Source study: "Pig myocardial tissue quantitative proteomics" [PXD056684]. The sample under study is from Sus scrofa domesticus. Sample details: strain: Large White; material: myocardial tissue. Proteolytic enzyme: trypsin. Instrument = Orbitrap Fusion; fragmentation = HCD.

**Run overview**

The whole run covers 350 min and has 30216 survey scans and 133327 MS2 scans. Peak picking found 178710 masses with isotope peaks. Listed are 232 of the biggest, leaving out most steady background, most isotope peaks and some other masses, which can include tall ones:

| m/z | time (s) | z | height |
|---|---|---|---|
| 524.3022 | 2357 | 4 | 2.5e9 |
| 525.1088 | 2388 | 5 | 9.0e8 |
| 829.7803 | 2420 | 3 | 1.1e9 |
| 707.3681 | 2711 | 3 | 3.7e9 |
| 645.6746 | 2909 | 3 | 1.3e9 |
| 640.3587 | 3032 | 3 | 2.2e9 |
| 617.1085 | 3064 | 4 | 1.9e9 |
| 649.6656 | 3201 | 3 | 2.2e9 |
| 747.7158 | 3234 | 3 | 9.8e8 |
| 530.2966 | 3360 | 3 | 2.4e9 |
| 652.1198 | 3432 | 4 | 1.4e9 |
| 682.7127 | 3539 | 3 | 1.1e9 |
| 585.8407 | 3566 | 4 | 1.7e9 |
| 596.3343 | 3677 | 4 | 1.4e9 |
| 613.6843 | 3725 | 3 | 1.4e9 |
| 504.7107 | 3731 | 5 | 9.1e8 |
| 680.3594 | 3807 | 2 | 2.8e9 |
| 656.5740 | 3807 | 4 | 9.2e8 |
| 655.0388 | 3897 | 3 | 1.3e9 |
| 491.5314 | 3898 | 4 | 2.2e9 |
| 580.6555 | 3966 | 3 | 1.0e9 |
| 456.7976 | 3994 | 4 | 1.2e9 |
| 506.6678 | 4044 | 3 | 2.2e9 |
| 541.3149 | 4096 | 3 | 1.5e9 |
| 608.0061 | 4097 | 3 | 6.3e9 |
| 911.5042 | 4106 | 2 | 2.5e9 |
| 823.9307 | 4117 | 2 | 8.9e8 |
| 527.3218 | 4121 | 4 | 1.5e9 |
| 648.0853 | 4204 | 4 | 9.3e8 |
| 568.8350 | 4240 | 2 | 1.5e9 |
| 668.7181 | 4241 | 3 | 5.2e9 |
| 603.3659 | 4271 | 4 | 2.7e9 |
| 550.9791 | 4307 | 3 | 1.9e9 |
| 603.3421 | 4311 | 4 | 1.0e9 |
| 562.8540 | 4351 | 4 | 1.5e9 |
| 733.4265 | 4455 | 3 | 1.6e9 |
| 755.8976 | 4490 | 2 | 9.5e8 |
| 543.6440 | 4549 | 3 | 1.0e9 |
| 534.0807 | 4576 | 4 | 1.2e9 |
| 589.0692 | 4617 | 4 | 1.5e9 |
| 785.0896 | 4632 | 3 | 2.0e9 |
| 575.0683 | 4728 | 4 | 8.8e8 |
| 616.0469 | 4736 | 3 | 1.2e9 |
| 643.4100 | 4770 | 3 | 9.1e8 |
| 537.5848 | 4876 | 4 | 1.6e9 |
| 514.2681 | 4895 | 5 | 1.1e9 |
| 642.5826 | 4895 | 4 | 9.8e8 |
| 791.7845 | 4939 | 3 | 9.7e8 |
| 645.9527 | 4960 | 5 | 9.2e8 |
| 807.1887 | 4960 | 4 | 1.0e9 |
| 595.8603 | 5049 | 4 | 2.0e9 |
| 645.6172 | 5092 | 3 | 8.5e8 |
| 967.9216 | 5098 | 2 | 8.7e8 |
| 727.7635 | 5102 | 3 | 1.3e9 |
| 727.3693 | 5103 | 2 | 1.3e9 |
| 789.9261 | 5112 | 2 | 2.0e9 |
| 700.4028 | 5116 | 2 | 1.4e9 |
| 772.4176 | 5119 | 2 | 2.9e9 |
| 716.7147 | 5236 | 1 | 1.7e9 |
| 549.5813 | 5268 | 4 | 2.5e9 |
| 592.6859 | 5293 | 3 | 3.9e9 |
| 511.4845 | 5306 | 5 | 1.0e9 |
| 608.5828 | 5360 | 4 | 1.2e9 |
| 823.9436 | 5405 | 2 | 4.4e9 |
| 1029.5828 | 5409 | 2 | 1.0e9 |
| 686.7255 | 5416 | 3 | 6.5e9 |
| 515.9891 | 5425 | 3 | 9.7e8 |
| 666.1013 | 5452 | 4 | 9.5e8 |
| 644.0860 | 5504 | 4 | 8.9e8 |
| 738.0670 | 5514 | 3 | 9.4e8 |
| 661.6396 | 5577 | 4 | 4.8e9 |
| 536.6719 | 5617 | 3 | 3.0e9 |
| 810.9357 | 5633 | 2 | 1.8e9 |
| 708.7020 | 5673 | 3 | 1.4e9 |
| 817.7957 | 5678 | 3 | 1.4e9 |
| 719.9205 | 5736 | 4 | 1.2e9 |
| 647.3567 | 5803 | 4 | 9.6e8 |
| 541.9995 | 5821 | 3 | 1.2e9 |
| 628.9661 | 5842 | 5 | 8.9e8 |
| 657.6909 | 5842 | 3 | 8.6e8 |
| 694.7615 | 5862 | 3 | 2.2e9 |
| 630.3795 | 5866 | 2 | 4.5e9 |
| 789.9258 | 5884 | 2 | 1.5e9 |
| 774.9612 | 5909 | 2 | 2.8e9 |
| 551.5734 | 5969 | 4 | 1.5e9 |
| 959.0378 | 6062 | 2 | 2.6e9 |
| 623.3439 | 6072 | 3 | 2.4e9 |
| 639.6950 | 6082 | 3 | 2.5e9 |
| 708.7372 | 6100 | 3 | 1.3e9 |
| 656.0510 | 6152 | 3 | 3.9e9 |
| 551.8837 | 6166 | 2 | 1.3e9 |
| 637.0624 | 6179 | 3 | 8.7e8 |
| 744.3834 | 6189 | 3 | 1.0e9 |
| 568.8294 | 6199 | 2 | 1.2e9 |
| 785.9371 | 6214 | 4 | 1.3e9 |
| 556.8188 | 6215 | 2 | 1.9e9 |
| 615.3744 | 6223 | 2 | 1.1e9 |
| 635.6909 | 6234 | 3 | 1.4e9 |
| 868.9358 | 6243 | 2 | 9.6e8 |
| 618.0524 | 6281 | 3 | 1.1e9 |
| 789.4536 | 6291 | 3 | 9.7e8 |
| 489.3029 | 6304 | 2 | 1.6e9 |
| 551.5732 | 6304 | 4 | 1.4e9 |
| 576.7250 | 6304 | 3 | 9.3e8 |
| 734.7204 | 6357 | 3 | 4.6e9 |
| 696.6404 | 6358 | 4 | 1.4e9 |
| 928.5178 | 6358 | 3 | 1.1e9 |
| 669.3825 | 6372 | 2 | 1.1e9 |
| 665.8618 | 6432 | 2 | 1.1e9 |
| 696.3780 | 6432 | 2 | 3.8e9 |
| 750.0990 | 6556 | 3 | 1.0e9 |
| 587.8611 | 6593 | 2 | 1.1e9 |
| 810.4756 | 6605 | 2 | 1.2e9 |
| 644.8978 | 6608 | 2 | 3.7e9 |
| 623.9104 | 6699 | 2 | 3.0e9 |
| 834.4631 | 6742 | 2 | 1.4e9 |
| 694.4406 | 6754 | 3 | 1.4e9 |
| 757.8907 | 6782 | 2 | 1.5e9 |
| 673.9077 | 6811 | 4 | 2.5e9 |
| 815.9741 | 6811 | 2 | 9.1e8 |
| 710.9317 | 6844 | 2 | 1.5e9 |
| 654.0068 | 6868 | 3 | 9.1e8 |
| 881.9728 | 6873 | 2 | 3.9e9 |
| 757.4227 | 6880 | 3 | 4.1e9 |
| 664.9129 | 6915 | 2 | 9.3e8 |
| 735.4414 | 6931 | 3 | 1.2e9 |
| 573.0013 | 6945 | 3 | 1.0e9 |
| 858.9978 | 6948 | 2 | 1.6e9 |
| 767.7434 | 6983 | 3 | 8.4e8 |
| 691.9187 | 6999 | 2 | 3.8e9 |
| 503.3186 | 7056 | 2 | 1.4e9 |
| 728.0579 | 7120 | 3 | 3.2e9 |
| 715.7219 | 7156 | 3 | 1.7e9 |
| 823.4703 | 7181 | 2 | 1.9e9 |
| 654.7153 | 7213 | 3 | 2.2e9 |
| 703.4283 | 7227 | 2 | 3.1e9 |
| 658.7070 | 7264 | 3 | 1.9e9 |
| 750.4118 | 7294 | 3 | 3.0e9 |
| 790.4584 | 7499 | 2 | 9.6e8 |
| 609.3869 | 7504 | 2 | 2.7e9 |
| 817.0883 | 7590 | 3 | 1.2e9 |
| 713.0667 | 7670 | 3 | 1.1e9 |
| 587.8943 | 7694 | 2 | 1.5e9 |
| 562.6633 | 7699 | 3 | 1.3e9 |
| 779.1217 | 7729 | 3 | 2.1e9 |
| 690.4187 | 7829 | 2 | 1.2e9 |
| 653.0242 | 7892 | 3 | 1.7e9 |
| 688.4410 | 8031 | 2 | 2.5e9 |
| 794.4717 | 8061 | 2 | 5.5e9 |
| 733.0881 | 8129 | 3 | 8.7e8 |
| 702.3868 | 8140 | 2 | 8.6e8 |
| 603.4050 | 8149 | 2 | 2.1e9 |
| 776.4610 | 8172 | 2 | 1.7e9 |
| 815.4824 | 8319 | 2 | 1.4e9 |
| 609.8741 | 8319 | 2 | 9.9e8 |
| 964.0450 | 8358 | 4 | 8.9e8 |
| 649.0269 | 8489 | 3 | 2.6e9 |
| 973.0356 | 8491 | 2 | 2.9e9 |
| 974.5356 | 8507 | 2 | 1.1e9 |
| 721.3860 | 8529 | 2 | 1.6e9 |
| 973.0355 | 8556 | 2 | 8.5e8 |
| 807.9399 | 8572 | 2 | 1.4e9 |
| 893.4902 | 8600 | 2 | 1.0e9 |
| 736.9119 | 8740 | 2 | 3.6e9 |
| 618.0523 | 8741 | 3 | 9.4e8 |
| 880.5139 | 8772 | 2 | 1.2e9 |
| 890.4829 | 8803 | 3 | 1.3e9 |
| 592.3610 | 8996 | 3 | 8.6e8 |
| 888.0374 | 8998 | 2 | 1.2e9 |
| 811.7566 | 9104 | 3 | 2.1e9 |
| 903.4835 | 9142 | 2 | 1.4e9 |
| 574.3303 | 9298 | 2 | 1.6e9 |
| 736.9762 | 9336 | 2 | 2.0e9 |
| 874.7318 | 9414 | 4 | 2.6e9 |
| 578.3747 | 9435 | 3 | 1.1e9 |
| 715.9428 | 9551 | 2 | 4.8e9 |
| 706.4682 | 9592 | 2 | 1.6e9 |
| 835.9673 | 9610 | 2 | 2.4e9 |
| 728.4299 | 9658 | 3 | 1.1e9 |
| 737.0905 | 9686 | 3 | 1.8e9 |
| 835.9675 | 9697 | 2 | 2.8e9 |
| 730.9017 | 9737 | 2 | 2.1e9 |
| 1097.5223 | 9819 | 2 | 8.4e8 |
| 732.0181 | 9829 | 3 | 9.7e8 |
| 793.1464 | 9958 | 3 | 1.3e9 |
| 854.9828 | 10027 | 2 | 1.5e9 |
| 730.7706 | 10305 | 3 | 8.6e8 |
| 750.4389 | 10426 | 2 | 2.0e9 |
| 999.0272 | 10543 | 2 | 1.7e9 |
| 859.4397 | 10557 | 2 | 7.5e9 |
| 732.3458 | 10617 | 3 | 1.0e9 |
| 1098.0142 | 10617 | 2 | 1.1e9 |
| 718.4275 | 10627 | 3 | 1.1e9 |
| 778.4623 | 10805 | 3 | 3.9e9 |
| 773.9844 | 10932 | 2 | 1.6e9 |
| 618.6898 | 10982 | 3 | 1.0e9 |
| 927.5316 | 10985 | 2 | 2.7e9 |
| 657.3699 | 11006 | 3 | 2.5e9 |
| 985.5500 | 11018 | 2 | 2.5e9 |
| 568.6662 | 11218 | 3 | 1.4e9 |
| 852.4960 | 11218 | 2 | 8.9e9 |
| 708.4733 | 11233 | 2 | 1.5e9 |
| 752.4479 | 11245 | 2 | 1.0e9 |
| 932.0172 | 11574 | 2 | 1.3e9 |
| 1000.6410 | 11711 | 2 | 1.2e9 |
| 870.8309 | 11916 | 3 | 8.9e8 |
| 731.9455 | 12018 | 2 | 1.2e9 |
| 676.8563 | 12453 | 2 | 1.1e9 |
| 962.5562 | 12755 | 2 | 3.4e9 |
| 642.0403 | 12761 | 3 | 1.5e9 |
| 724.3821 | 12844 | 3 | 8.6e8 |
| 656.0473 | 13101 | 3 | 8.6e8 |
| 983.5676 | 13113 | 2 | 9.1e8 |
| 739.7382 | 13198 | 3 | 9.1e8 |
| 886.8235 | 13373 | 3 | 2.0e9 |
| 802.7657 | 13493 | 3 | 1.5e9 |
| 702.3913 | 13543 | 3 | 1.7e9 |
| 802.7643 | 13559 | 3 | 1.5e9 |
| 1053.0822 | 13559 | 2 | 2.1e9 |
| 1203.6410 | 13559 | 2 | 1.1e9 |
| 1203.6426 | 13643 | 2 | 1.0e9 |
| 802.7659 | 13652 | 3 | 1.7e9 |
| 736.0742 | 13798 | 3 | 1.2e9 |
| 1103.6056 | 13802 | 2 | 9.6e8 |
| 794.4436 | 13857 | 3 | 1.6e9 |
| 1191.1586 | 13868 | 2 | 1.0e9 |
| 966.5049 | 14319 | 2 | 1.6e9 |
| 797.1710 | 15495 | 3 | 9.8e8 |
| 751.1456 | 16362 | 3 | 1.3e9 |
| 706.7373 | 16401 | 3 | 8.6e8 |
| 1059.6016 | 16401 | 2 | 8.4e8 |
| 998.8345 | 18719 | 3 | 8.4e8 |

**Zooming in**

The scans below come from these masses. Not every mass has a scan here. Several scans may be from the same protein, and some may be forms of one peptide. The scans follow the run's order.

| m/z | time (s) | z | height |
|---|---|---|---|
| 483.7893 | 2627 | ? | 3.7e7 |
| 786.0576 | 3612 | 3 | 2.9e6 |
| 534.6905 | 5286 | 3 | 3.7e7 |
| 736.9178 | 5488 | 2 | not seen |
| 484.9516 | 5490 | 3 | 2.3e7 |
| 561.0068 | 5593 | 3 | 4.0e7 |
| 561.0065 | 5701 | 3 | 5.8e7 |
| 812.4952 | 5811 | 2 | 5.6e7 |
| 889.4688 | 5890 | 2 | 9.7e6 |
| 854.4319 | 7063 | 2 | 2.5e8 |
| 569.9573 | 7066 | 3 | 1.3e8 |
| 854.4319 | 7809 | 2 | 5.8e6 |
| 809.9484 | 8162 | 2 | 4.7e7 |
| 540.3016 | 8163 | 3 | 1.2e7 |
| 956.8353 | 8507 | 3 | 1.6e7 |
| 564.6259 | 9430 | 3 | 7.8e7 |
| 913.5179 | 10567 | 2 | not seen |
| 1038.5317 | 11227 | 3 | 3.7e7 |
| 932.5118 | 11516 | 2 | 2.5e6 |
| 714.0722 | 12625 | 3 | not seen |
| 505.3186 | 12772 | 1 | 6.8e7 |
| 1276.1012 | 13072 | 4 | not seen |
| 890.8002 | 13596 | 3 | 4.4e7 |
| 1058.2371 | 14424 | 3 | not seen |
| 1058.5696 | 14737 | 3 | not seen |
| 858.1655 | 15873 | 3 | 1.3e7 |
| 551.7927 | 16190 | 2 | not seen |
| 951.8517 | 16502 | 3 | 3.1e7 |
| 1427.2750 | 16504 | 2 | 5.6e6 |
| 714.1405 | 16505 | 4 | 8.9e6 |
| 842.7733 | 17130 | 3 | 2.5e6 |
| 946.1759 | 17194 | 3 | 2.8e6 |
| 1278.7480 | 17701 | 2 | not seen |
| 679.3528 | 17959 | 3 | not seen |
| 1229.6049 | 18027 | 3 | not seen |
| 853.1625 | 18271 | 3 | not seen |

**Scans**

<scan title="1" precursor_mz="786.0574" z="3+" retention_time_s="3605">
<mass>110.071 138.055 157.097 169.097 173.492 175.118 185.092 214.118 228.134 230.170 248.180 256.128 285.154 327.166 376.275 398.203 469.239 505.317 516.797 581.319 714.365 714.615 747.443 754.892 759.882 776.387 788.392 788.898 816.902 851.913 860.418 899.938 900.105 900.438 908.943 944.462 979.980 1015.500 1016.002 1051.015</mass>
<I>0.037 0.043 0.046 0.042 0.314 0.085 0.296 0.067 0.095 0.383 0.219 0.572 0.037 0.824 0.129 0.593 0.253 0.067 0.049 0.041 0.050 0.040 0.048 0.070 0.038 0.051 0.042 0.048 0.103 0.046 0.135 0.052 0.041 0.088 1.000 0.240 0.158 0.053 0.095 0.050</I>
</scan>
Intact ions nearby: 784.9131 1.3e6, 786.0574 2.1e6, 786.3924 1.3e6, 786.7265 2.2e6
Assigned peaks:
a2 157.097
int(AP) 169.097
b2 185.092
int(AAA) 214.118
a3 228.134
whole tag 230.170
b3 256.128
int(AAAA) 285.154
b4 327.166
y1 376.275
b5 398.203
b6 469.239
y2 505.317
y6^2 516.797
y7^2 581.319
y4 747.443
y12^2 759.882
y13^2 788.392
y13^2 iso1 788.898
y14^2 816.902
y15-NH3^2 851.913
y15^2 860.418
y16-H2O^2 899.938
y16-NH3^2 900.438
y16^2 908.943
y17^2 944.462
y18^2 979.980
y19^2 1015.500
y19^2 iso1 1016.002
y20^2 1051.015
Best hit: (+42.01)-AAAAAAAPSGGGGGGEEERLEEK(+229.16) [near certain]
Source protein: Methyl-CpG-binding protein 2 (A0A480QHX0)

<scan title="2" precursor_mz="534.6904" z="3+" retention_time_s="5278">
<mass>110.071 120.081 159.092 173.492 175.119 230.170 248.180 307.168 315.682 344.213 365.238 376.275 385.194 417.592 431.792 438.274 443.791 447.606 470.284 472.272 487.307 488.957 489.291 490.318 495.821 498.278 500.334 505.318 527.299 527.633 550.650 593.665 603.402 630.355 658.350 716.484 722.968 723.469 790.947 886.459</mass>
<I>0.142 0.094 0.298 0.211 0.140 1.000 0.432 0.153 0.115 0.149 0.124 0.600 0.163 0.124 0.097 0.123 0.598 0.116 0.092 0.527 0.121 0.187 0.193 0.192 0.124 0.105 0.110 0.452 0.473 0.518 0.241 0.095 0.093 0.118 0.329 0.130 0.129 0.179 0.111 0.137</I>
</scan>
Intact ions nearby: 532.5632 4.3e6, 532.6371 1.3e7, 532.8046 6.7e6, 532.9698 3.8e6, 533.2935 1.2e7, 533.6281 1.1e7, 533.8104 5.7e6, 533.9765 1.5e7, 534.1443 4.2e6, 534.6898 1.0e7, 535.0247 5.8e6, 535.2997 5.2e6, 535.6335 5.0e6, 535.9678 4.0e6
Assigned peaks:
whole tag 230.170
y1 376.275
b4^2 443.791
y2 490.318
b5^2 500.334
y3 603.402
y4 716.484
Best hit: (+229.16)-K(+229.16)ALDLINK(+229.16) [very likely]
Source protein: Histidine-rich glycoprotein (A0A8D1ISJ5)

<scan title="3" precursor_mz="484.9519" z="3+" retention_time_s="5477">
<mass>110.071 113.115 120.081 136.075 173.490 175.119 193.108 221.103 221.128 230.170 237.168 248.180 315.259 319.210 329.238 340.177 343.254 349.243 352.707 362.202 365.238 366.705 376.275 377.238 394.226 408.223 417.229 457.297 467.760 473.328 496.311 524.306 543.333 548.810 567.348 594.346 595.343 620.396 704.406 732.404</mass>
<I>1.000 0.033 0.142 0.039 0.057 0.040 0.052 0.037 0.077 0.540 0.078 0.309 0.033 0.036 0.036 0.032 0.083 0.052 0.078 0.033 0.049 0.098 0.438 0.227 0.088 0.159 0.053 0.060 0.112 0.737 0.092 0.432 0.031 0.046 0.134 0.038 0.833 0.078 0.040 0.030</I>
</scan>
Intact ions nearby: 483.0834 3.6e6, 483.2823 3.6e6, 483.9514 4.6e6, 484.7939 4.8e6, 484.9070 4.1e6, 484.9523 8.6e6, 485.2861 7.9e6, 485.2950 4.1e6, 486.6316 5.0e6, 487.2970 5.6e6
Assigned peaks:
H immonium 110.071
F immonium 120.081
whole tag 230.170
y2^2 237.168
a1 349.243
b4^2 366.705
y1 376.275
b1 377.238
b5-H2O^2 408.223
b5^2 417.229
y2 473.328
a2 496.311
b2 524.306
a3 567.348
b3 595.343
y3 620.396
a4 704.406
b4 732.404
Best hit: (+229.16)-FFAHTFPK(+229.16) [near certain]
Source protein: Histidine-rich glycoprotein (A0A8D1ISJ5)

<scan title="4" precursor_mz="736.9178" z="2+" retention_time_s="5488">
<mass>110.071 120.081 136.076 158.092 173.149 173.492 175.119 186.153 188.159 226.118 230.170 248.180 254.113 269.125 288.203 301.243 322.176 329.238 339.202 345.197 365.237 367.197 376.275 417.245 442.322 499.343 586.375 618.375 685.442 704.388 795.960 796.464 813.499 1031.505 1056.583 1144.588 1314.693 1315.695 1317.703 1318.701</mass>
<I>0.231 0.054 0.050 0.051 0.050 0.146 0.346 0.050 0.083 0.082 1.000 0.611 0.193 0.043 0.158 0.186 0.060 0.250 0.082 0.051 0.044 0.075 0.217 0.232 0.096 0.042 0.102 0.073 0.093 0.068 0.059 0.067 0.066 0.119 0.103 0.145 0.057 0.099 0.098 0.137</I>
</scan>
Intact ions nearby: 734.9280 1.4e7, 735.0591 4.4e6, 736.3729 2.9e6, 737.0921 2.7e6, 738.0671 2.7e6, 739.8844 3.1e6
Assigned peaks:
y1-NH3 158.092
y1 175.119
whole tag 230.170
a1 301.243
b1 329.238
y3 417.245
b2 442.322
b3 499.343
b4 586.375
b5 685.442
b6 813.499
y9 1031.505
b8 1056.583
y10 1144.588
Best hit: (+229.16)-VLGSVQQDLER [near certain]
Source protein: Pre-B-cell leukemia homeobox interacting protein 1 (PBXIP1, A0A0B8RTE0)

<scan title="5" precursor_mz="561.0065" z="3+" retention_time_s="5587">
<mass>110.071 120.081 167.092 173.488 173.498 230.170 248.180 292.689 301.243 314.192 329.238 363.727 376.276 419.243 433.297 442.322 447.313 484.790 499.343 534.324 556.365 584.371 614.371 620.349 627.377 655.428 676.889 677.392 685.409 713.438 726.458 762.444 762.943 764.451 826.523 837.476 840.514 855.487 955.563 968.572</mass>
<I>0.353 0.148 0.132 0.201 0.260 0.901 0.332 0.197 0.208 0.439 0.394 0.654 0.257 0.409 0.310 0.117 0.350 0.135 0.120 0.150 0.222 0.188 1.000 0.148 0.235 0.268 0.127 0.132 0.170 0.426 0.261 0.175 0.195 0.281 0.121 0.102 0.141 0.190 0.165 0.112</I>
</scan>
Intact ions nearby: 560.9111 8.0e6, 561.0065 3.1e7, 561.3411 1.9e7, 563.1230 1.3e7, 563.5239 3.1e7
Assigned peaks:
H immonium 110.071
whole tag 230.170
a1 301.243
y3^2 314.192
b1 329.238
y4^2 363.727
y1 376.276
y5-H2O^2 419.243
y2 433.297
b2 442.322
y6^2 484.790
b3 499.343
y7^2 534.324
b4 614.371
y9^2 620.349
y3 627.377
y10^2 676.889
y10^2 iso1 677.392
b5 713.438
b6 826.523
y5-H2O 837.476
y5 855.487
b7 955.563
y6 968.572
Best hit: (+229.16)-VLGDVIEVH(+57.02)GK(+229.16) [very likely]
Source protein: Alpha-crystallin B chain (CRYAB, Q7M2W6)

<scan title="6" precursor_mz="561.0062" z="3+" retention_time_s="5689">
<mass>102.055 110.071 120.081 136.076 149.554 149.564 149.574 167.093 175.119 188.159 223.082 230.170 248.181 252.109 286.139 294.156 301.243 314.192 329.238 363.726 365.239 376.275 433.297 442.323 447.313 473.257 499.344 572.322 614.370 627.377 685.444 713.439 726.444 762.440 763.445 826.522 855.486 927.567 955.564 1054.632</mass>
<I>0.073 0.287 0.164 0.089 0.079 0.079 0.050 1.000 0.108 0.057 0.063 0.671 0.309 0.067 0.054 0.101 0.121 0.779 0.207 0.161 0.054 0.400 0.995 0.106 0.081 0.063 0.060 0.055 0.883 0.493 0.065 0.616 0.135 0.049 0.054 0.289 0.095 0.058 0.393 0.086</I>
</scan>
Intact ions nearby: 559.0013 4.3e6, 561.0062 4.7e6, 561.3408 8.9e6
The same precursor as scan 5, but 2 min later. Recurring here: scan 5's b6, b7, y1, y2, y3, y3^2, y4^2 and y5.
Assigned peaks:
E immonium 102.055
H immonium 110.071
whole tag 230.170
int(H(+57.02)G) 252.109
int(LGD) 286.139
int(VH(+57.02)) 294.156
a1 301.243
y3^2 314.192
b1 329.238
y4^2 363.726
y1 376.275
y2 433.297
b2 442.323
b3 499.344
b4 614.370
y3 627.377
a5 685.444
b5 713.439
y4 726.444
b6 826.522
y5 855.486
a7 927.567
b7 955.564
b8 1054.632
Best hit: (+229.16)-VLGDVIEVH(+57.02)GK(+229.16) [very likely]
Source protein: Alpha-crystallin B chain (CRYAB, Q7M2W6)

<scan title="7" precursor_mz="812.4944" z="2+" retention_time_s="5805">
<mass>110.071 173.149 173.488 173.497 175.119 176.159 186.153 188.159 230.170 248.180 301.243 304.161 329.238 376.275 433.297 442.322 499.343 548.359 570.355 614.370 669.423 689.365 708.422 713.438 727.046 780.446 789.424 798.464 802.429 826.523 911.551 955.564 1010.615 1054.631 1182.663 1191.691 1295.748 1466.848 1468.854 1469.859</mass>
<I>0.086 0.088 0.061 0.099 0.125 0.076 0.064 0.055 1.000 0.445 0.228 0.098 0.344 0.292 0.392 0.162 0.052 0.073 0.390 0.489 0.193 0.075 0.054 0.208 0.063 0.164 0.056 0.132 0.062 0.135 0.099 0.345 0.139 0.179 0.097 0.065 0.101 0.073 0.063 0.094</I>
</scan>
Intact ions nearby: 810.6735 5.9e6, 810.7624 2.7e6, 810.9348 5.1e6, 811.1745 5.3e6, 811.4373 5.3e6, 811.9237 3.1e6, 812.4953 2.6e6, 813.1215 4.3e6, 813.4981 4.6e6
Compared with scan 6, this peptide measures about 57.02 Da lighter. The peaks in common include scan 6's b3, b4, b5, b6, b7, b8, y1 and y2. Shifted by that mass: scan 6's y3 to 570.355, y4 to 669.423, y5 to 798.464.
Assigned peaks:
H immonium 110.071
whole tag 230.170
a1 301.243
b1 329.238
y1 376.275
y2 433.297
b2 442.322
b3 499.343
y3 570.355
b4 614.370
y4 669.423
b5 713.438
y5 798.464
b6 826.523
y6 911.551
b7 955.564
y7 1010.615
b8 1054.631
y9 1182.663
b9 1191.691
y10 1295.748
Best hit: (+229.16)-VLGDVIEVHGK(+229.16) [near certain]
Source protein: Alpha-crystallin B chain (CRYAB, Q7M2W6)

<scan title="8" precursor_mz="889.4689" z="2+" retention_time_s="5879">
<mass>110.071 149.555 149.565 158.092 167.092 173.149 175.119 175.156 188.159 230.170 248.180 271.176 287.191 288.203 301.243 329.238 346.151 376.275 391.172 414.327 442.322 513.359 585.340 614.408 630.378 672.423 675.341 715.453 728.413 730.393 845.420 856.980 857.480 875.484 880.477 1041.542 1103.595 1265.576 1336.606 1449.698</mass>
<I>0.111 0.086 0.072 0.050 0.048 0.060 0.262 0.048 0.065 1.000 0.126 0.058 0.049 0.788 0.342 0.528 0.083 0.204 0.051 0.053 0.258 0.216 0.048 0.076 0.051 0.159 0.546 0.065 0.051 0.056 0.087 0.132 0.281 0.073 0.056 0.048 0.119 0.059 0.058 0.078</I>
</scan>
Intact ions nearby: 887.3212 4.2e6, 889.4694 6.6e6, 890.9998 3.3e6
Assigned peaks:
y1-NH3 158.092
y1 175.119
whole tag 230.170
y2-NH3 271.176
y2 288.203
a1 301.243
b1 329.238
a2 414.327
b2 442.322
b3 513.359
b4 614.408
y6 675.341
b5 715.453
b6-H2O 857.480
b6 875.484
b8 1103.595
y11 1265.576
y12 1336.606
y13 1449.698
Best hit: (+229.16)-VIATTC(+57.02)LDGSQDLR [near certain]
Source protein: Histidine-rich glycoprotein (A0A8D1ISJ5)

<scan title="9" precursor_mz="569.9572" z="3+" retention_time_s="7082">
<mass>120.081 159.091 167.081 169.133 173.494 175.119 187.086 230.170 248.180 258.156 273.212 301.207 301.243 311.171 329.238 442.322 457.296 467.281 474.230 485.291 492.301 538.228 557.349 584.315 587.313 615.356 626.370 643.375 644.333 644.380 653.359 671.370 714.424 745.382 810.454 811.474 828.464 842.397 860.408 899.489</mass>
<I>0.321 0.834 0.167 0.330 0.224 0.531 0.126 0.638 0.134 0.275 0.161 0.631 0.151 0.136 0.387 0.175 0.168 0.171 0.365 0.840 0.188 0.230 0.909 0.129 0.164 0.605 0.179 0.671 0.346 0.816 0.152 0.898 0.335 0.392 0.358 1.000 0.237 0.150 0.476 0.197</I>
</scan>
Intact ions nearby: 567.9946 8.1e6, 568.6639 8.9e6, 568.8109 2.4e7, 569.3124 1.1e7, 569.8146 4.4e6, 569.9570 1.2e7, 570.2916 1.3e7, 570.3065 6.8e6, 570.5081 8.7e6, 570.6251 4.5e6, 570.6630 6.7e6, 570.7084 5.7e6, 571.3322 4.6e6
Assigned peaks:
W immonium 159.091
y1 175.119
whole tag 230.170
y2-CH4SO 258.156
a1 273.212
b1 301.207
a3 457.296
b3-H2O 467.281
y4-CH4SO 474.230
b3 485.291
y4 538.228
y5-CH4SO 587.313
a4 643.375
y6-CH4SO 644.333
b4-H2O 653.359
b4 671.370
y7-CH4SO 745.382
y8-CH4SO 860.408
b6 899.489
Best hit: (+229.16)-APSWIDTGLSEM(+15.99)R [near certain]
Source protein: Alpha-crystallin B chain (CRYAB, Q7M2W6)
Apparently also in the isolation window: (+229.16)-VLDSPSAPVNLNVR (3+, m/z 570.66): b2 442.322, b3 557.349, y5 615.356, b4 644.380, y6 714.424, y7 811.474, b6 828.464

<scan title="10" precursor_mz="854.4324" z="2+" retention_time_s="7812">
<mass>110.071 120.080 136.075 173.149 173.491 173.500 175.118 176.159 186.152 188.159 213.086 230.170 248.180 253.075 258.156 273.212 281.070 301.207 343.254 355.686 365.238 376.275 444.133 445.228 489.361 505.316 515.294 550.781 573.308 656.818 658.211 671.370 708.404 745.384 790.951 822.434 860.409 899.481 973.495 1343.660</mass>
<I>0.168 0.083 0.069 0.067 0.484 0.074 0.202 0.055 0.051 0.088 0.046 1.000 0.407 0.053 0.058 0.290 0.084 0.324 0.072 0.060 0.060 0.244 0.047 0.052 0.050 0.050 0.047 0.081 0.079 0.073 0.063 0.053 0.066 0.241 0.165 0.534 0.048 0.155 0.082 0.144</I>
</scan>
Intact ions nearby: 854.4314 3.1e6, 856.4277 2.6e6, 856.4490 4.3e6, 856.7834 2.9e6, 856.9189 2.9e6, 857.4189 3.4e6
The same neutral mass as scan 9, in a different charge state, but 12 min later. Shared peaks include that scan's b1, b4, b6 and y1.
Assigned peaks:
y1 175.118
whole tag 230.170
y2-CH4SO 258.156
a1 273.212
b1 301.207
b4 671.370
y7-CH4SO 745.384
p-CH4SO^2 822.434
y8-CH4SO 860.409
b6 899.481
y9-CH4SO 973.495
y12-CH4SO 1343.660
Best hit: (+229.16)-APSWIDTGLSEM(+15.99)R [very likely]
Source protein: Alpha-crystallin B chain (CRYAB, Q7M2W6)

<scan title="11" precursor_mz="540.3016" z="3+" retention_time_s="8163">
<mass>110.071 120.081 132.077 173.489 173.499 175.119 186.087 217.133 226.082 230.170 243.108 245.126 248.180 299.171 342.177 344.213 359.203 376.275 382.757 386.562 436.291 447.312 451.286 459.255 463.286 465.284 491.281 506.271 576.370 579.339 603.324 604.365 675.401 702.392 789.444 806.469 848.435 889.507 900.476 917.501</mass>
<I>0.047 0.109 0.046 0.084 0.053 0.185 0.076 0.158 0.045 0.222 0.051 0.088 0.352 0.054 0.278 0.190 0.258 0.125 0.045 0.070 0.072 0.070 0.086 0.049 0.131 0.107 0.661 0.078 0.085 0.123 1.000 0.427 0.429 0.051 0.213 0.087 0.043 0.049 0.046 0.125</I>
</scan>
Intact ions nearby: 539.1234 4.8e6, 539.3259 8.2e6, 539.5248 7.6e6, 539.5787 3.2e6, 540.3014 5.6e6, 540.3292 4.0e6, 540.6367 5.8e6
Assigned peaks:
F immonium 120.081
y1 175.119
int(AN) 186.087
whole tag 230.170
int(NQ) 243.108
y2-NH3 245.126
int(LAN) 299.171
y3-NH3 342.177
b1 344.213
y3 359.203
a2 463.286
b2 491.281
y4 506.271
a3 576.370
y5 603.324
b3 604.365
b4 675.401
y6 702.392
b5 789.444
a6 889.507
b6-NH3 900.476
b6 917.501
Best hit: (+229.16)-NFLANQVPFPSR [near certain]
Source protein: 3-hydroxyacyl-CoA dehydrogenase type-2 (HSD17B10, A0A8D1WB63)

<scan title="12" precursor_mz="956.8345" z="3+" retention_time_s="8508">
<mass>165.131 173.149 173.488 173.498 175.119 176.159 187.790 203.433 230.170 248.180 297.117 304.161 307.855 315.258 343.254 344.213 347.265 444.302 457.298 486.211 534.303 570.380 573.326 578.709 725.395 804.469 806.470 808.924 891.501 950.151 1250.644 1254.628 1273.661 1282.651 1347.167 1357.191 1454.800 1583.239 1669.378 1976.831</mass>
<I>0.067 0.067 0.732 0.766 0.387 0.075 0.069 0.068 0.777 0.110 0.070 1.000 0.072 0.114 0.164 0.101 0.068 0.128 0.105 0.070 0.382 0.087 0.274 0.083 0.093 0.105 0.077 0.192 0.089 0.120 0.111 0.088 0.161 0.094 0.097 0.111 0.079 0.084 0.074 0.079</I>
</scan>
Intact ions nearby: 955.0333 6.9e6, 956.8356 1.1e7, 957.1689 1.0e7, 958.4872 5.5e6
Assigned peaks: nothing assigned
Best hit: unknown

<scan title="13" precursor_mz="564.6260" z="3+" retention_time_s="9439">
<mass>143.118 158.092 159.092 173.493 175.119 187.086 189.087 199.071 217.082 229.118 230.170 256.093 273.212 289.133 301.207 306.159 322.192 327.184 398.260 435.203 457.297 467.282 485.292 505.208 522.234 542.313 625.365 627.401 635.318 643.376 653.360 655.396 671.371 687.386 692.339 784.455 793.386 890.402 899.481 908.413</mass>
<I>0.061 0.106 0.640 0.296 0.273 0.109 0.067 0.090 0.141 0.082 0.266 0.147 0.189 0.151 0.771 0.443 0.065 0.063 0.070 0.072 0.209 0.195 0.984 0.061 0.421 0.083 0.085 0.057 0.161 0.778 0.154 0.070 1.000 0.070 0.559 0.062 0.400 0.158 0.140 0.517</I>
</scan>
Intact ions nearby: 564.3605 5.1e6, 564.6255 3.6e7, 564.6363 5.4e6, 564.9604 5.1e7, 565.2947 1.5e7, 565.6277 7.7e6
Against scan 9, this peptide measures about 15.99 Da lighter. Recurring here: scan 9's b1, b3, b4, b6 and y1. Moved by the same mass: that scan's y4 to 522.234.
Assigned peaks:
y1-NH3 158.092
W immonium 159.092
y1 175.119
int(DT-CO) 189.087
int(DT-H2O) 199.071
int(DT) 217.082
int(ID) 229.118
whole tag 230.170
a1 273.212
y2-NH3 289.133
b1 301.207
y2 306.159
b2 398.260
y3 435.203
a3 457.297
b3-H2O 467.282
b3 485.292
y4-NH3 505.208
y4 522.234
y5 635.318
a4 643.376
b4-H2O 653.360
b4 671.371
y6 692.339
b5 784.455
y7 793.386
y8-H2O 890.402
b6 899.481
y8 908.413
Best hit: (+229.16)-APSWIDTGLSEMR [near certain]
Source protein: Alpha-crystallin B chain (CRYAB, Q7M2W6)

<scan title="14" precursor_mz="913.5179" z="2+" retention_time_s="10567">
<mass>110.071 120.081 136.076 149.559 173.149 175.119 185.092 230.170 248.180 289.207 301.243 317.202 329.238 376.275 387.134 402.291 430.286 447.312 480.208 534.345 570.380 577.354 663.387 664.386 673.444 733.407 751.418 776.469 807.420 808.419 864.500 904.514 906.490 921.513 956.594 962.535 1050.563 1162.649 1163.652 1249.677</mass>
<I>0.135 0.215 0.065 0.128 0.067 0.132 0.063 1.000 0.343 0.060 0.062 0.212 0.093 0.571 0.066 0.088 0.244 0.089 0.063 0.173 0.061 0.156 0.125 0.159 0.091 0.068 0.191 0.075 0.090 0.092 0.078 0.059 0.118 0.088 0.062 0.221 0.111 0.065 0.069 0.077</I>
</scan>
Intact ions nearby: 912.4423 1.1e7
Assigned peaks:
F immonium 120.081
whole tag 230.170
a1 289.207
b1 317.202
y1 376.275
a2 402.291
b2 430.286
y2 447.312
y3 534.345
b3 577.354
y4 663.387
b4 664.386
b5-H2O 733.407
b5 751.418
y5 776.469
b6 864.500
p-H2O^2 904.514
y7 962.535
b8 1050.563
y9 1162.649
b9 1163.652
y10 1249.677
Best hit: (+229.16)-SLFSSIGEIESAK(+229.16) [near certain]
Source protein: ELAV-like protein (ELAVL1, A0A8D1MVT4)

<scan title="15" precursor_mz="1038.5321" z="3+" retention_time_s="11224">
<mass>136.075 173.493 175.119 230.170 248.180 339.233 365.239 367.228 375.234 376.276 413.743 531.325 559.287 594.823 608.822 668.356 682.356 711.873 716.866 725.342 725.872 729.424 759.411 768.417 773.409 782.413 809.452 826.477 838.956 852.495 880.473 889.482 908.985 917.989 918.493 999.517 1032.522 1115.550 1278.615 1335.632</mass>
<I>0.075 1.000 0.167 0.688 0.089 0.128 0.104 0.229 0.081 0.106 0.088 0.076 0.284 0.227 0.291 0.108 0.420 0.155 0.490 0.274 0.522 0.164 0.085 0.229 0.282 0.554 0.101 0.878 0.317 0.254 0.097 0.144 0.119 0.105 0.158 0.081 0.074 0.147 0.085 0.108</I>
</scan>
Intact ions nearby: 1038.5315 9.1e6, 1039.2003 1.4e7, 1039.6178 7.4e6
Assigned peaks: nothing assigned
Best hit: unidentified

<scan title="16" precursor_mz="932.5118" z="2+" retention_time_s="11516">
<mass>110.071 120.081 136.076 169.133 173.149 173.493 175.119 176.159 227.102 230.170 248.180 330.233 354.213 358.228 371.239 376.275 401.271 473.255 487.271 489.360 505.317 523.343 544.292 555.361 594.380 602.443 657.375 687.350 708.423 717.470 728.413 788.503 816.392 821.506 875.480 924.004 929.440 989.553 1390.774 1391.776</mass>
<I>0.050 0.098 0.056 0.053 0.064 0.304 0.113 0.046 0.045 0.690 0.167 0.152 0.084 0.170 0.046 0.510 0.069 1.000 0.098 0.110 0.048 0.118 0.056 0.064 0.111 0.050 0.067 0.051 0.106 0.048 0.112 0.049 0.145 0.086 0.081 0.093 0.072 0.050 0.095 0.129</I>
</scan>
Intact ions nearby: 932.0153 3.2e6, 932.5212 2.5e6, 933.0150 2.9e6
Assigned peaks:
F immonium 120.081
y1 175.119
whole tag 230.170
a1 330.233
y3-NH3 354.213
b1 358.228
y3 371.239
b2 487.271
b3 544.292
y5 555.361
b4 657.375
b5 728.413
b6 875.480
p-NH3^2 924.004
Best hit: (+229.16)-QEGLAFFGTELAPVR [near certain]
Source protein: Pre-B-cell leukemia homeobox interacting protein 1 (PBXIP1, A0A0B8RTE0)
Apparently also in the isolation window: (+229.16)-GADPEETILNAFK(+229.16) (2+, m/z 932.02): y1 376.275, b3 473.255, y2 523.343, y3 594.380, y4 708.423, y5 821.506, b7 929.440, y10 1390.774

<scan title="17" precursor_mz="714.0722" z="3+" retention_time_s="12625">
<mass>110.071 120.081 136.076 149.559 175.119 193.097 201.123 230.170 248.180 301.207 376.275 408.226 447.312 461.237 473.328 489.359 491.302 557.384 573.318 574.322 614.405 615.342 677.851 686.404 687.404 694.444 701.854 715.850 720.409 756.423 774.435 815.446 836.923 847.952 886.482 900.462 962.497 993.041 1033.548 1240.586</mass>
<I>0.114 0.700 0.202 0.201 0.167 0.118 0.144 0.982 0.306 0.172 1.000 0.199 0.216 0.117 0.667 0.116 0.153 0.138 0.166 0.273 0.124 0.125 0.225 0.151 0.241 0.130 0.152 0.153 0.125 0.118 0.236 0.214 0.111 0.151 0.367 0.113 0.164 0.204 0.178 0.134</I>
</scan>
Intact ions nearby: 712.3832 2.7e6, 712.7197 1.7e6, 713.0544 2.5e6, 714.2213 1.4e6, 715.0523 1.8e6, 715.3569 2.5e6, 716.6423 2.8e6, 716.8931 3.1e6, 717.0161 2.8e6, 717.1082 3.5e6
Assigned peaks: nothing assigned
Best hit: unassigned

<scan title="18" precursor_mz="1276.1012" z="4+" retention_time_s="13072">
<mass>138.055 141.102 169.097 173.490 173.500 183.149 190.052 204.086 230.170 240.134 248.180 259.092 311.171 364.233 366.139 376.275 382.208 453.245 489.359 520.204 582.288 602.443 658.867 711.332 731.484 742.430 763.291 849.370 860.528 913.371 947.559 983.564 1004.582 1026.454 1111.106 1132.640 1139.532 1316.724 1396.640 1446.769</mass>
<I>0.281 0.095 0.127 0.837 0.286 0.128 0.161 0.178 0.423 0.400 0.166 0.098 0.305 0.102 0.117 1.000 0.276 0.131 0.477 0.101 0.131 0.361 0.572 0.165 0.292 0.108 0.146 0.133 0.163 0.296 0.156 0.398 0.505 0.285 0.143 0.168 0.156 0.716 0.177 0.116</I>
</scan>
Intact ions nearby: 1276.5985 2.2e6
Assigned peaks: nothing assigned
Best hit: not identified

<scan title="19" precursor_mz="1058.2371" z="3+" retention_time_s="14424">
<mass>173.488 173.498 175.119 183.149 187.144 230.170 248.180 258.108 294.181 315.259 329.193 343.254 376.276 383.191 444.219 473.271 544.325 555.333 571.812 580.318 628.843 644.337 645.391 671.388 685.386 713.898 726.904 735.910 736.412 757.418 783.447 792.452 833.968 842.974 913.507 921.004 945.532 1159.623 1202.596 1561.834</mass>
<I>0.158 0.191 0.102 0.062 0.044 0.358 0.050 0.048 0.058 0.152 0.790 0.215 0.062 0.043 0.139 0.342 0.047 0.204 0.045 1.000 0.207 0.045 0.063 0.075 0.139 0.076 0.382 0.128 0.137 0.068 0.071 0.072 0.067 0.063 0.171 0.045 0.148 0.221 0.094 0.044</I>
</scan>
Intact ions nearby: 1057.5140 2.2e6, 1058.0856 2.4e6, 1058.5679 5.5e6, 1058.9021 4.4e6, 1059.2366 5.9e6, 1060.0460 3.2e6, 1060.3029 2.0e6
Assigned peaks:
y1 175.119
whole tag 230.170
y3 329.193
int(PADV) 383.191
b6^2 473.271
b8^2 580.318
b9^2 628.843
b3-NH3 645.391
b10^2 685.386
b11-H2O^2 726.904
b11^2 735.910
b11^2 iso1 736.412
b12-H2O^2 783.447
b12^2 792.452
b13-H2O^2 833.968
b13^2 842.974
b15-H2O^2 921.004
b6 945.532
b8 1159.623
Best hit: (+229.16)-YRIPADVDPLTITSSLSSDGVLTVNGPR [very likely]
Source protein: Alpha-crystallin B chain (CRYAB, Q7M2W6)

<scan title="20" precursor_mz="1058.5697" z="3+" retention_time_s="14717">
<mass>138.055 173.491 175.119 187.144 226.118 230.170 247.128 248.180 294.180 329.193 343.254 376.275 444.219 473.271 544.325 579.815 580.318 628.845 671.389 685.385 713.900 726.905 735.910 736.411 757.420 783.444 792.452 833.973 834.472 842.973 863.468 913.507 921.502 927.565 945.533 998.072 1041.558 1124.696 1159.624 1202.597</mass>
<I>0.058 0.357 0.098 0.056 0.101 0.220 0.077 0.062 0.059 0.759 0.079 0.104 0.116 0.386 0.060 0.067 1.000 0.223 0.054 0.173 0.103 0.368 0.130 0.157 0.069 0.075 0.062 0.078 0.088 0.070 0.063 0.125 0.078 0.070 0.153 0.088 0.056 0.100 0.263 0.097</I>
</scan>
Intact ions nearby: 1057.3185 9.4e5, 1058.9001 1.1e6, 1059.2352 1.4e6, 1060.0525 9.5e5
Against scan 19, the neutral mass is about 1.00 Da heavier. Shared peaks include that scan's b8^2, b9^2, b10^2, b11^2, b12^2, b13^2, y1 and y3.
Assigned peaks:
y1 175.119
whole tag 230.170
y3 329.193
y4 444.219
b6^2 473.271
b8^2 580.318
b9^2 628.845
b10^2 685.385
b11-H2O^2 726.905
b11^2 735.910
b11^2 iso1 736.411
y7 757.420
b12-H2O^2 783.444
b12^2 792.452
b13-H2O^2 833.973
b13-H2O^2 iso1 834.472
b13^2 842.973
y9 913.507
b15-NH3^2 921.502
b6 945.533
b8 1159.624
y12 1202.597
Best hit: (+229.16)-YRIPADVDPLTITSSLSSDGVLTVN(+0.98)GPR [very likely]
Source protein: Alpha-crystallin B chain (CRYAB, Q7M2W6)

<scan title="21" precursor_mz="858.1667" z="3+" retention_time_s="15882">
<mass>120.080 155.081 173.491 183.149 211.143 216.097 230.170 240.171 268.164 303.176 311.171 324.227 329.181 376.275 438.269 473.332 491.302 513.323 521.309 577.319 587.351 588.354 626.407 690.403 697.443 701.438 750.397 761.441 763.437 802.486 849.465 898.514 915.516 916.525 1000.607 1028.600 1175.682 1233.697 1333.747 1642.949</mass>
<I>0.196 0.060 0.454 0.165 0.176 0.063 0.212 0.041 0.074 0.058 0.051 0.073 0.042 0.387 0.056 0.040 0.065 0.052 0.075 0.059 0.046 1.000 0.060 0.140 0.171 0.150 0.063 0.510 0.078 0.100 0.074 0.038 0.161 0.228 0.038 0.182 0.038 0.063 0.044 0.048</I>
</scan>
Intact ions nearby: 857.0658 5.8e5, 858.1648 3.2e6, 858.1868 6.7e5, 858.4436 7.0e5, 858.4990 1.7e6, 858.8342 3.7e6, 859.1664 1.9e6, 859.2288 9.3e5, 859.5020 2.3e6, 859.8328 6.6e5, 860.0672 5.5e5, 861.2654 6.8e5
Assigned peaks:
F immonium 120.080
int(PG) 155.081
int(PL-CO) 183.149
int(PL) 211.143
int(NT) 216.097
whole tag 230.170
int(PGL) 268.164
int(LNT-H2O) 311.171
int(PLL) 324.227
int(LNT) 329.181
y1 376.275
int(PLLN) 438.269
y2 491.302
b3-CH4SO 513.323
b3 577.319
y3 588.354
b4-CH4SO 626.407
b4 690.403
b5-CH4SO 697.443
y4 701.438
b5 761.441
y5 802.486
y6-H2O 898.514
b7 915.516
y6 916.525
a8 1000.607
b8 1028.600
b11 1333.747
Best hit: (+229.16)-VM(+15.99)TIAPGLFGTPLLNTLPDK(+229.16) [near certain]
Source protein: 3-hydroxyacyl-CoA dehydrogenase type-2 (HSD17B10, A0A8D1WB63)

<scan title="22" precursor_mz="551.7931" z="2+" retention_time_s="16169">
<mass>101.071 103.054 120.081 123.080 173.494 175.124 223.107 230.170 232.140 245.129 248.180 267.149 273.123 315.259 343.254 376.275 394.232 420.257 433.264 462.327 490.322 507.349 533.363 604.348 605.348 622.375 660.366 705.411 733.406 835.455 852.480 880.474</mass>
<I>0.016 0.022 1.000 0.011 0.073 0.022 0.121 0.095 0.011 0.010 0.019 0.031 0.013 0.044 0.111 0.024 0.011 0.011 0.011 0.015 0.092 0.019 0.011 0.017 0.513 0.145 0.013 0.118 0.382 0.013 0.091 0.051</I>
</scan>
Assigned peaks:
Q immonium 101.071
F immonium 120.081
y2 223.107
whole tag 230.170
a1 315.259
b1 343.254
a2 462.327
b2 490.322
b3 605.348
a4 705.411
b4 733.406
a5 852.480
b5 880.474
Best hit: (+229.16)-LFDQFFG [very likely]
Source protein: Alpha-crystallin B chain (CRYAB, Q7M2W6) (or a close relative)

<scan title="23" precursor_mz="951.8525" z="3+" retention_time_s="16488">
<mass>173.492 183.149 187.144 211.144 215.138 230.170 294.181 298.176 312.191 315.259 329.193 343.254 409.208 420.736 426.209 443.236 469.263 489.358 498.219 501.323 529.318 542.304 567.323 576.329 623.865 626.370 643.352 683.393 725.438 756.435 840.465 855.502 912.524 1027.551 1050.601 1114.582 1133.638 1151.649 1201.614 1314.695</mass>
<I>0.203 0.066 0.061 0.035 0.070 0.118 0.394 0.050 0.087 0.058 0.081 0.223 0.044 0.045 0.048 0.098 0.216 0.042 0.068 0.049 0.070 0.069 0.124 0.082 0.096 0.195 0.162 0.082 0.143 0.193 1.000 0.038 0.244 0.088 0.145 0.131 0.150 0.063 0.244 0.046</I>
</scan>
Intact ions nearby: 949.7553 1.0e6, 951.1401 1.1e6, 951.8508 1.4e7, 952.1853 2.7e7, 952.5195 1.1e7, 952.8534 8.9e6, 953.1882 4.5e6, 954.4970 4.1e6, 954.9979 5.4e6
Against scan 19, this peptide measures about 319.15 Da lighter. The peaks in common include that scan's y3. Moved by the same mass: scan 19's b6 to 626.370 (b4 here), b8 to 840.465 (b6 here).
Assigned peaks:
int(PL-CO) 183.149
int(LT-CO) 187.144
int(PL) 211.144
int(LT) 215.138
whole tag 230.170
int(PLT-H2O) 294.181
int(PLT) 312.191
a1 315.259
y3 329.193
b1 343.254
y4-NH3 426.209
y4 443.236
int(PADVD) 498.219
y5 542.304
b4 626.370
y6 643.352
b5 725.438
y7 756.435
b6 840.465
y8 855.502
y9 912.524
y10 1027.551
b8 1050.601
y11 1114.582
b9-H2O 1133.638
b9 1151.649
y12 1201.614
y13 1314.695
Best hit: (+229.16)-IPADVDPLTITSSLSSDGVLTVNGPR [near certain]
Source protein: Alpha-crystallin B chain (CRYAB, Q7M2W6)

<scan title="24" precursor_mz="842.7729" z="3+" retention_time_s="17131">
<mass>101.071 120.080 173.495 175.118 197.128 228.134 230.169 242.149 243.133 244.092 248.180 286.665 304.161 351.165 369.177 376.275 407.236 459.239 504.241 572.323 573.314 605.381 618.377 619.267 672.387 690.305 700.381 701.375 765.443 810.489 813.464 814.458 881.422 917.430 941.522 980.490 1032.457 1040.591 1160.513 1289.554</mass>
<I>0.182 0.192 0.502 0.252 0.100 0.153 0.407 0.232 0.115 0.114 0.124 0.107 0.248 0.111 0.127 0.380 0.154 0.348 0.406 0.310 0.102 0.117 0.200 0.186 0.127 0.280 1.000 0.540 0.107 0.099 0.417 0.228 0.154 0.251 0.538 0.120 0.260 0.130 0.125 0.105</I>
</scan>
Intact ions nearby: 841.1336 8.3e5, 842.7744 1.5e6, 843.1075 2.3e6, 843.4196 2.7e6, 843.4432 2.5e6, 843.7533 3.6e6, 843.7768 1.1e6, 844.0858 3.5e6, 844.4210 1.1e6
Assigned peaks: nothing assigned
Best hit: no confident match
Several fragments fit a peptide of similar m/z: (+229.16)-NDLQLQVQAEQDNLADAEER (3+, m/z 843.42): y1 175.118, y2 304.161, b2 459.239, y4 504.241, b3 572.323, y5 619.267, y6 690.305, b4 700.381, b5 813.464, y8 917.430, b6 941.522, y9 1032.457, b7 1040.591, y10 1160.513, y11 1289.554

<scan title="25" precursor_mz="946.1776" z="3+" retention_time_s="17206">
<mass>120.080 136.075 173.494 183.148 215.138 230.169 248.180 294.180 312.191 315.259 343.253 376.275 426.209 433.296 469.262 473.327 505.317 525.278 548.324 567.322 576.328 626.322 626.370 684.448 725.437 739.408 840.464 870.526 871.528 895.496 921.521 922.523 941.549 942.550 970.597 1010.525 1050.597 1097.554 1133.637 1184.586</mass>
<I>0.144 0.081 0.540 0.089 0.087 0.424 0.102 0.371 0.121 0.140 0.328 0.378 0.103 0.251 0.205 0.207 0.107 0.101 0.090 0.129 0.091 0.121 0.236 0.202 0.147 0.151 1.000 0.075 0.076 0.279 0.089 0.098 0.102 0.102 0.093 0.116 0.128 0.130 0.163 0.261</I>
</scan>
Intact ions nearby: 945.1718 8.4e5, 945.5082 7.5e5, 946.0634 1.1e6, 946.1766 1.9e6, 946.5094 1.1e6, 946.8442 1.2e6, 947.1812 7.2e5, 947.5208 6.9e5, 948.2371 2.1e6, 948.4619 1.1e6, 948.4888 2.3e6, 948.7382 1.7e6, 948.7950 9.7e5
Assigned peaks: nothing assigned
Best hit: no confident match

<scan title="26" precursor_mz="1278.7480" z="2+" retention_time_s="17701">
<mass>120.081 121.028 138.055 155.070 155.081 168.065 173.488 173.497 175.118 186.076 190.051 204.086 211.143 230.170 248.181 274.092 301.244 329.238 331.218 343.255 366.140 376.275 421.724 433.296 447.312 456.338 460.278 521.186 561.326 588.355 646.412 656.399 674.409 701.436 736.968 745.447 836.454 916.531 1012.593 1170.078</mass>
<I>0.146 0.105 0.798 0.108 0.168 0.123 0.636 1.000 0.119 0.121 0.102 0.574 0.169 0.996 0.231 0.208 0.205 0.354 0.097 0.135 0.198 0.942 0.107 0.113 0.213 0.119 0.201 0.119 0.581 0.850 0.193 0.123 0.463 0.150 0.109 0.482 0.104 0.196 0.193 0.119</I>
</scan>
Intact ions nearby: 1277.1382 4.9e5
Against scan 21, the neutral mass is about 16.00 Da lighter. Recurring here: that scan's y1, y3, y4 and y6. Shifted by that mass: that scan's b3 to 561.326, b4 to 674.409, b5 to 745.447.
Assigned peaks:
F immonium 120.081
int(PG) 155.081
int(PL) 211.143
whole tag 230.170
a1 301.244
b1 329.238
y1 376.275
b2 460.278
b3 561.326
y3 588.355
a4 646.412
b4-H2O 656.399
b4 674.409
y4 701.436
b5 745.447
y6 916.531
Best hit: (+229.16)-VMTIAPGLFGTPLLNTLPDK(+229.16) [near certain]
Source protein: 3-hydroxyacyl-CoA dehydrogenase type-2 (HSD17B10, A0A8D1WB63)

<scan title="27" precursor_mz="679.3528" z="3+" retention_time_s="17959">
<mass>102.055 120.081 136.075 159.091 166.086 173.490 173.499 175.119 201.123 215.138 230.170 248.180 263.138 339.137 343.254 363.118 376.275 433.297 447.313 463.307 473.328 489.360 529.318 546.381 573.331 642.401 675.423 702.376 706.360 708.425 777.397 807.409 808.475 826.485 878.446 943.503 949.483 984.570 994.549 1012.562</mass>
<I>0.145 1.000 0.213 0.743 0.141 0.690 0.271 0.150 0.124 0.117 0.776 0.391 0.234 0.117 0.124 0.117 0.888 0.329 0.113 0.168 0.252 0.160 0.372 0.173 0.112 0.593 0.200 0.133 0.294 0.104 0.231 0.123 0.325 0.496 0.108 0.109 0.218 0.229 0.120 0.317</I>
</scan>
Assigned peaks:
E immonium 102.055
F immonium 120.081
y1 175.119
whole tag 230.170
y5 573.331
y6 702.376
b4 706.360
b5 777.397
Best hit: (+229.16)-DFVDALEDSLEEVAVR [very likely]
Source protein: Pre-B-cell leukemia homeobox interacting protein 1 (PBXIP1, A0A0B8RTE0)

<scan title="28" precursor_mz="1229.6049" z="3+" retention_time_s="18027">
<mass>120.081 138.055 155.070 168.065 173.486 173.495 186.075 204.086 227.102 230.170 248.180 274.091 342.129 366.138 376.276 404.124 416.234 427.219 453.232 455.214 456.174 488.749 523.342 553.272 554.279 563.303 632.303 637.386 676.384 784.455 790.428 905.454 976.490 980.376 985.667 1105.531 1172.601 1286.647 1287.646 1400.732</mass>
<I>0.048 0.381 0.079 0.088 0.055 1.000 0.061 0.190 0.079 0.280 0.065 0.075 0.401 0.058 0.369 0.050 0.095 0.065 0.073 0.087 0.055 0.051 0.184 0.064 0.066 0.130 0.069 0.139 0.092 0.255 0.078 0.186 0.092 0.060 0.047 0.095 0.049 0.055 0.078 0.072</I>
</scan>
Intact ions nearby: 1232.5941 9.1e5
Assigned peaks:
F immonium 120.081
whole tag 230.170
int(PED) 342.129
y1 376.276
int(NC(+57.02)E) 404.124
b2 416.234
int(PEDI) 455.214
int(NPED) 456.174
y2 523.342
int(PEDIV) 554.279
b3 563.303
y3 637.386
b4 676.384
y4 784.455
b5 790.428
b6 905.454
b7 976.490
b8 1105.531
y7 1172.601
y8 1286.647
y8 iso1 1287.646
Best hit: (+229.16)-ADFINDAEASDLENPEDIVINC(+57.02)EVFNFK(+229.16) [very likely]
Source protein: Histidine-rich glycoprotein (A0A8D1ISJ5)

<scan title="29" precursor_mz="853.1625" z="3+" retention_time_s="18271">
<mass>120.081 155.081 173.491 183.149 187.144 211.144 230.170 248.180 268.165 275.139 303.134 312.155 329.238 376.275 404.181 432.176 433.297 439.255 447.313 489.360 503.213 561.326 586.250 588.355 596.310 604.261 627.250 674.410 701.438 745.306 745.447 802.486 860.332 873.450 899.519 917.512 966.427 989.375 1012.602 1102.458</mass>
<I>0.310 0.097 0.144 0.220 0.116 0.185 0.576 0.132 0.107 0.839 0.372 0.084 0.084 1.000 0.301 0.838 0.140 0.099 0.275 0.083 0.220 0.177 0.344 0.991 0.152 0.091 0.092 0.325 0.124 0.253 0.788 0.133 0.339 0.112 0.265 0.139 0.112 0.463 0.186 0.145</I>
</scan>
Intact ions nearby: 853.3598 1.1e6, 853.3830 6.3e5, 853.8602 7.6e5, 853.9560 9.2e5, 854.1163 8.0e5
Compared with scan 26, the neutral mass is about 0.98 Da heavier. Recurring here: scan 26's b1, b3, b4, b5, y1, y3 and y4. Moved by the same mass: that scan's y6 to 917.512.
Assigned peaks:
F immonium 120.081
whole tag 230.170
int(PGL) 268.165
b1 329.238
y1 376.275
int(PLLN(+0.98)) 439.255
b3 561.326
y3 588.355
b4 674.410
y4 701.438
b5 745.447
y5 802.486
b7 899.519
y6 917.512
b8 1012.602
Best hit: (+229.16)-VMTIAPGLFGTPLLN(+0.98)TLPDK(+229.16) [near certain]
Source protein: 3-hydroxyacyl-CoA dehydrogenase type-2 (HSD17B10, A0A8D1WB63)

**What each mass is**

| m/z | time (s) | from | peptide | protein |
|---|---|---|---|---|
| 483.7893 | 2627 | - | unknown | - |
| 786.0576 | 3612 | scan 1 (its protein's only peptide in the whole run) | (+42.01)-AAAAAAAPSGGGGGGEEERLEEK(+229.16) | Methyl-CpG-binding protein 2 (A0A480QHX0) (rests on one peptide) |
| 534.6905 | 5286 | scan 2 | (+229.16)-K(+229.16)ALDLINK(+229.16) | Histidine-rich glycoprotein (A0A8D1ISJ5) |
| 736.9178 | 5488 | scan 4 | (+229.16)-VLGSVQQDLER | PBXIP1 |
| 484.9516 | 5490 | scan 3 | (+229.16)-FFAHTFPK(+229.16) | Histidine-rich glycoprotein (A0A8D1ISJ5) |
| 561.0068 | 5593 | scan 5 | (+229.16)-VLGDVIEVH(+57.02)GK(+229.16) | CRYAB |
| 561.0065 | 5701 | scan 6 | (+229.16)-VLGDVIEVH(+57.02)GK(+229.16) | CRYAB |
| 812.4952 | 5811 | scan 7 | (+229.16)-VLGDVIEVHGK(+229.16) | CRYAB |
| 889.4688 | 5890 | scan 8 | (+229.16)-VIATTC(+57.02)LDGSQDLR | Histidine-rich glycoprotein (A0A8D1ISJ5) |
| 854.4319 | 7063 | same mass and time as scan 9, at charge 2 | (+229.16)-APSWIDTGLSEM(+15.99)R | CRYAB |
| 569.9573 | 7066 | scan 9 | (+229.16)-APSWIDTGLSEM(+15.99)R | CRYAB |
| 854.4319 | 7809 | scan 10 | (+229.16)-APSWIDTGLSEM(+15.99)R | CRYAB |
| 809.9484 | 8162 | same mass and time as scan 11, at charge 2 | (+229.16)-NFLANQVPFPSR | HSD17B10 |
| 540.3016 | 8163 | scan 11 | (+229.16)-NFLANQVPFPSR | HSD17B10 |
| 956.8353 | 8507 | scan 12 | unknown | - |
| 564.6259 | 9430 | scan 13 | (+229.16)-APSWIDTGLSEMR | CRYAB |
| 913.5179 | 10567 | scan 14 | (+229.16)-SLFSSIGEIESAK(+229.16) | ELAVL1 |
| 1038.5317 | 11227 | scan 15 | unknown | - |
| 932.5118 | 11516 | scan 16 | (+229.16)-QEGLAFFGTELAPVR | PBXIP1 |
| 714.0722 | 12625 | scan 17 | unknown | - |
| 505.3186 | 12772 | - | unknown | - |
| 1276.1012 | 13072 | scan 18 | unknown | - |
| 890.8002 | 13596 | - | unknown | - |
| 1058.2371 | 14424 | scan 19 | (+229.16)-YRIPADVDPLTITSSLSSDGVLTVNGPR | CRYAB |
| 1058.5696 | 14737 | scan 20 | (+229.16)-YRIPADVDPLTITSSLSSDGVLTVN(+0.98)GPR | CRYAB |
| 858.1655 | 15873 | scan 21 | (+229.16)-VM(+15.99)TIAPGLFGTPLLNTLPDK(+229.16) | HSD17B10 |
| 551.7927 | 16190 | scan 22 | (+229.16)-LFDQFFG | CRYAB (or a close relative) |
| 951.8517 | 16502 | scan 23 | (+229.16)-IPADVDPLTITSSLSSDGVLTVNGPR | CRYAB |
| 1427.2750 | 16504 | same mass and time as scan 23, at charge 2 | (+229.16)-IPADVDPLTITSSLSSDGVLTVNGPR | CRYAB |
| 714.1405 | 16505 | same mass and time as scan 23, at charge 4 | (+229.16)-IPADVDPLTITSSLSSDGVLTVNGPR | CRYAB |
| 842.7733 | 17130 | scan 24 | unknown | - |
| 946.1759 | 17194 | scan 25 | unknown | - |
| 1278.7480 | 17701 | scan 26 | (+229.16)-VMTIAPGLFGTPLLNTLPDK(+229.16) | HSD17B10 |
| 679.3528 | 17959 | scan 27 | (+229.16)-DFVDALEDSLEEVAVR | PBXIP1 |
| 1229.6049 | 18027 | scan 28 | (+229.16)-ADFINDAEASDLENPEDIVINC(+57.02)EVFNFK(+229.16) | Histidine-rich glycoprotein (A0A8D1ISJ5) |
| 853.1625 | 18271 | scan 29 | (+229.16)-VMTIAPGLFGTPLLN(+0.98)TLPDK(+229.16) | HSD17B10 |

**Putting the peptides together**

- Scans 2, 3, 8 and 28: 4 peptides of Histidine-rich glycoprotein (A0A8D1ISJ5). These scans cover residues 36-43, 110-123, 220-247 and 554-561 of its 561 residues.
- Scans 4, 16 and 27: 3 peptides of Pre-B-cell leukemia homeobox interacting protein 1 (PBXIP1, A0A0B8RTE0). These scans cover residues 417-427, 602-616 and 663-678 of its 732 residues.
- Scans 5, 6, 7, 9, 10, 13, 19, 20, 22 and 23: 5 peptides of Alpha-crystallin B chain (CRYAB, Q7M2W6). These scans cover residues 23-29, 57-69, 93-103 and 122-149 of its 175 residues. 1 of the peptides could also come from a close relative.
- Scans 11, 21, 26 and 29: 2 peptides of 3-hydroxyacyl-CoA dehydrogenase type-2 (HSD17B10, A0A8D1WB63). These scans cover residues 225-244 and 247-258 of its 293 residues.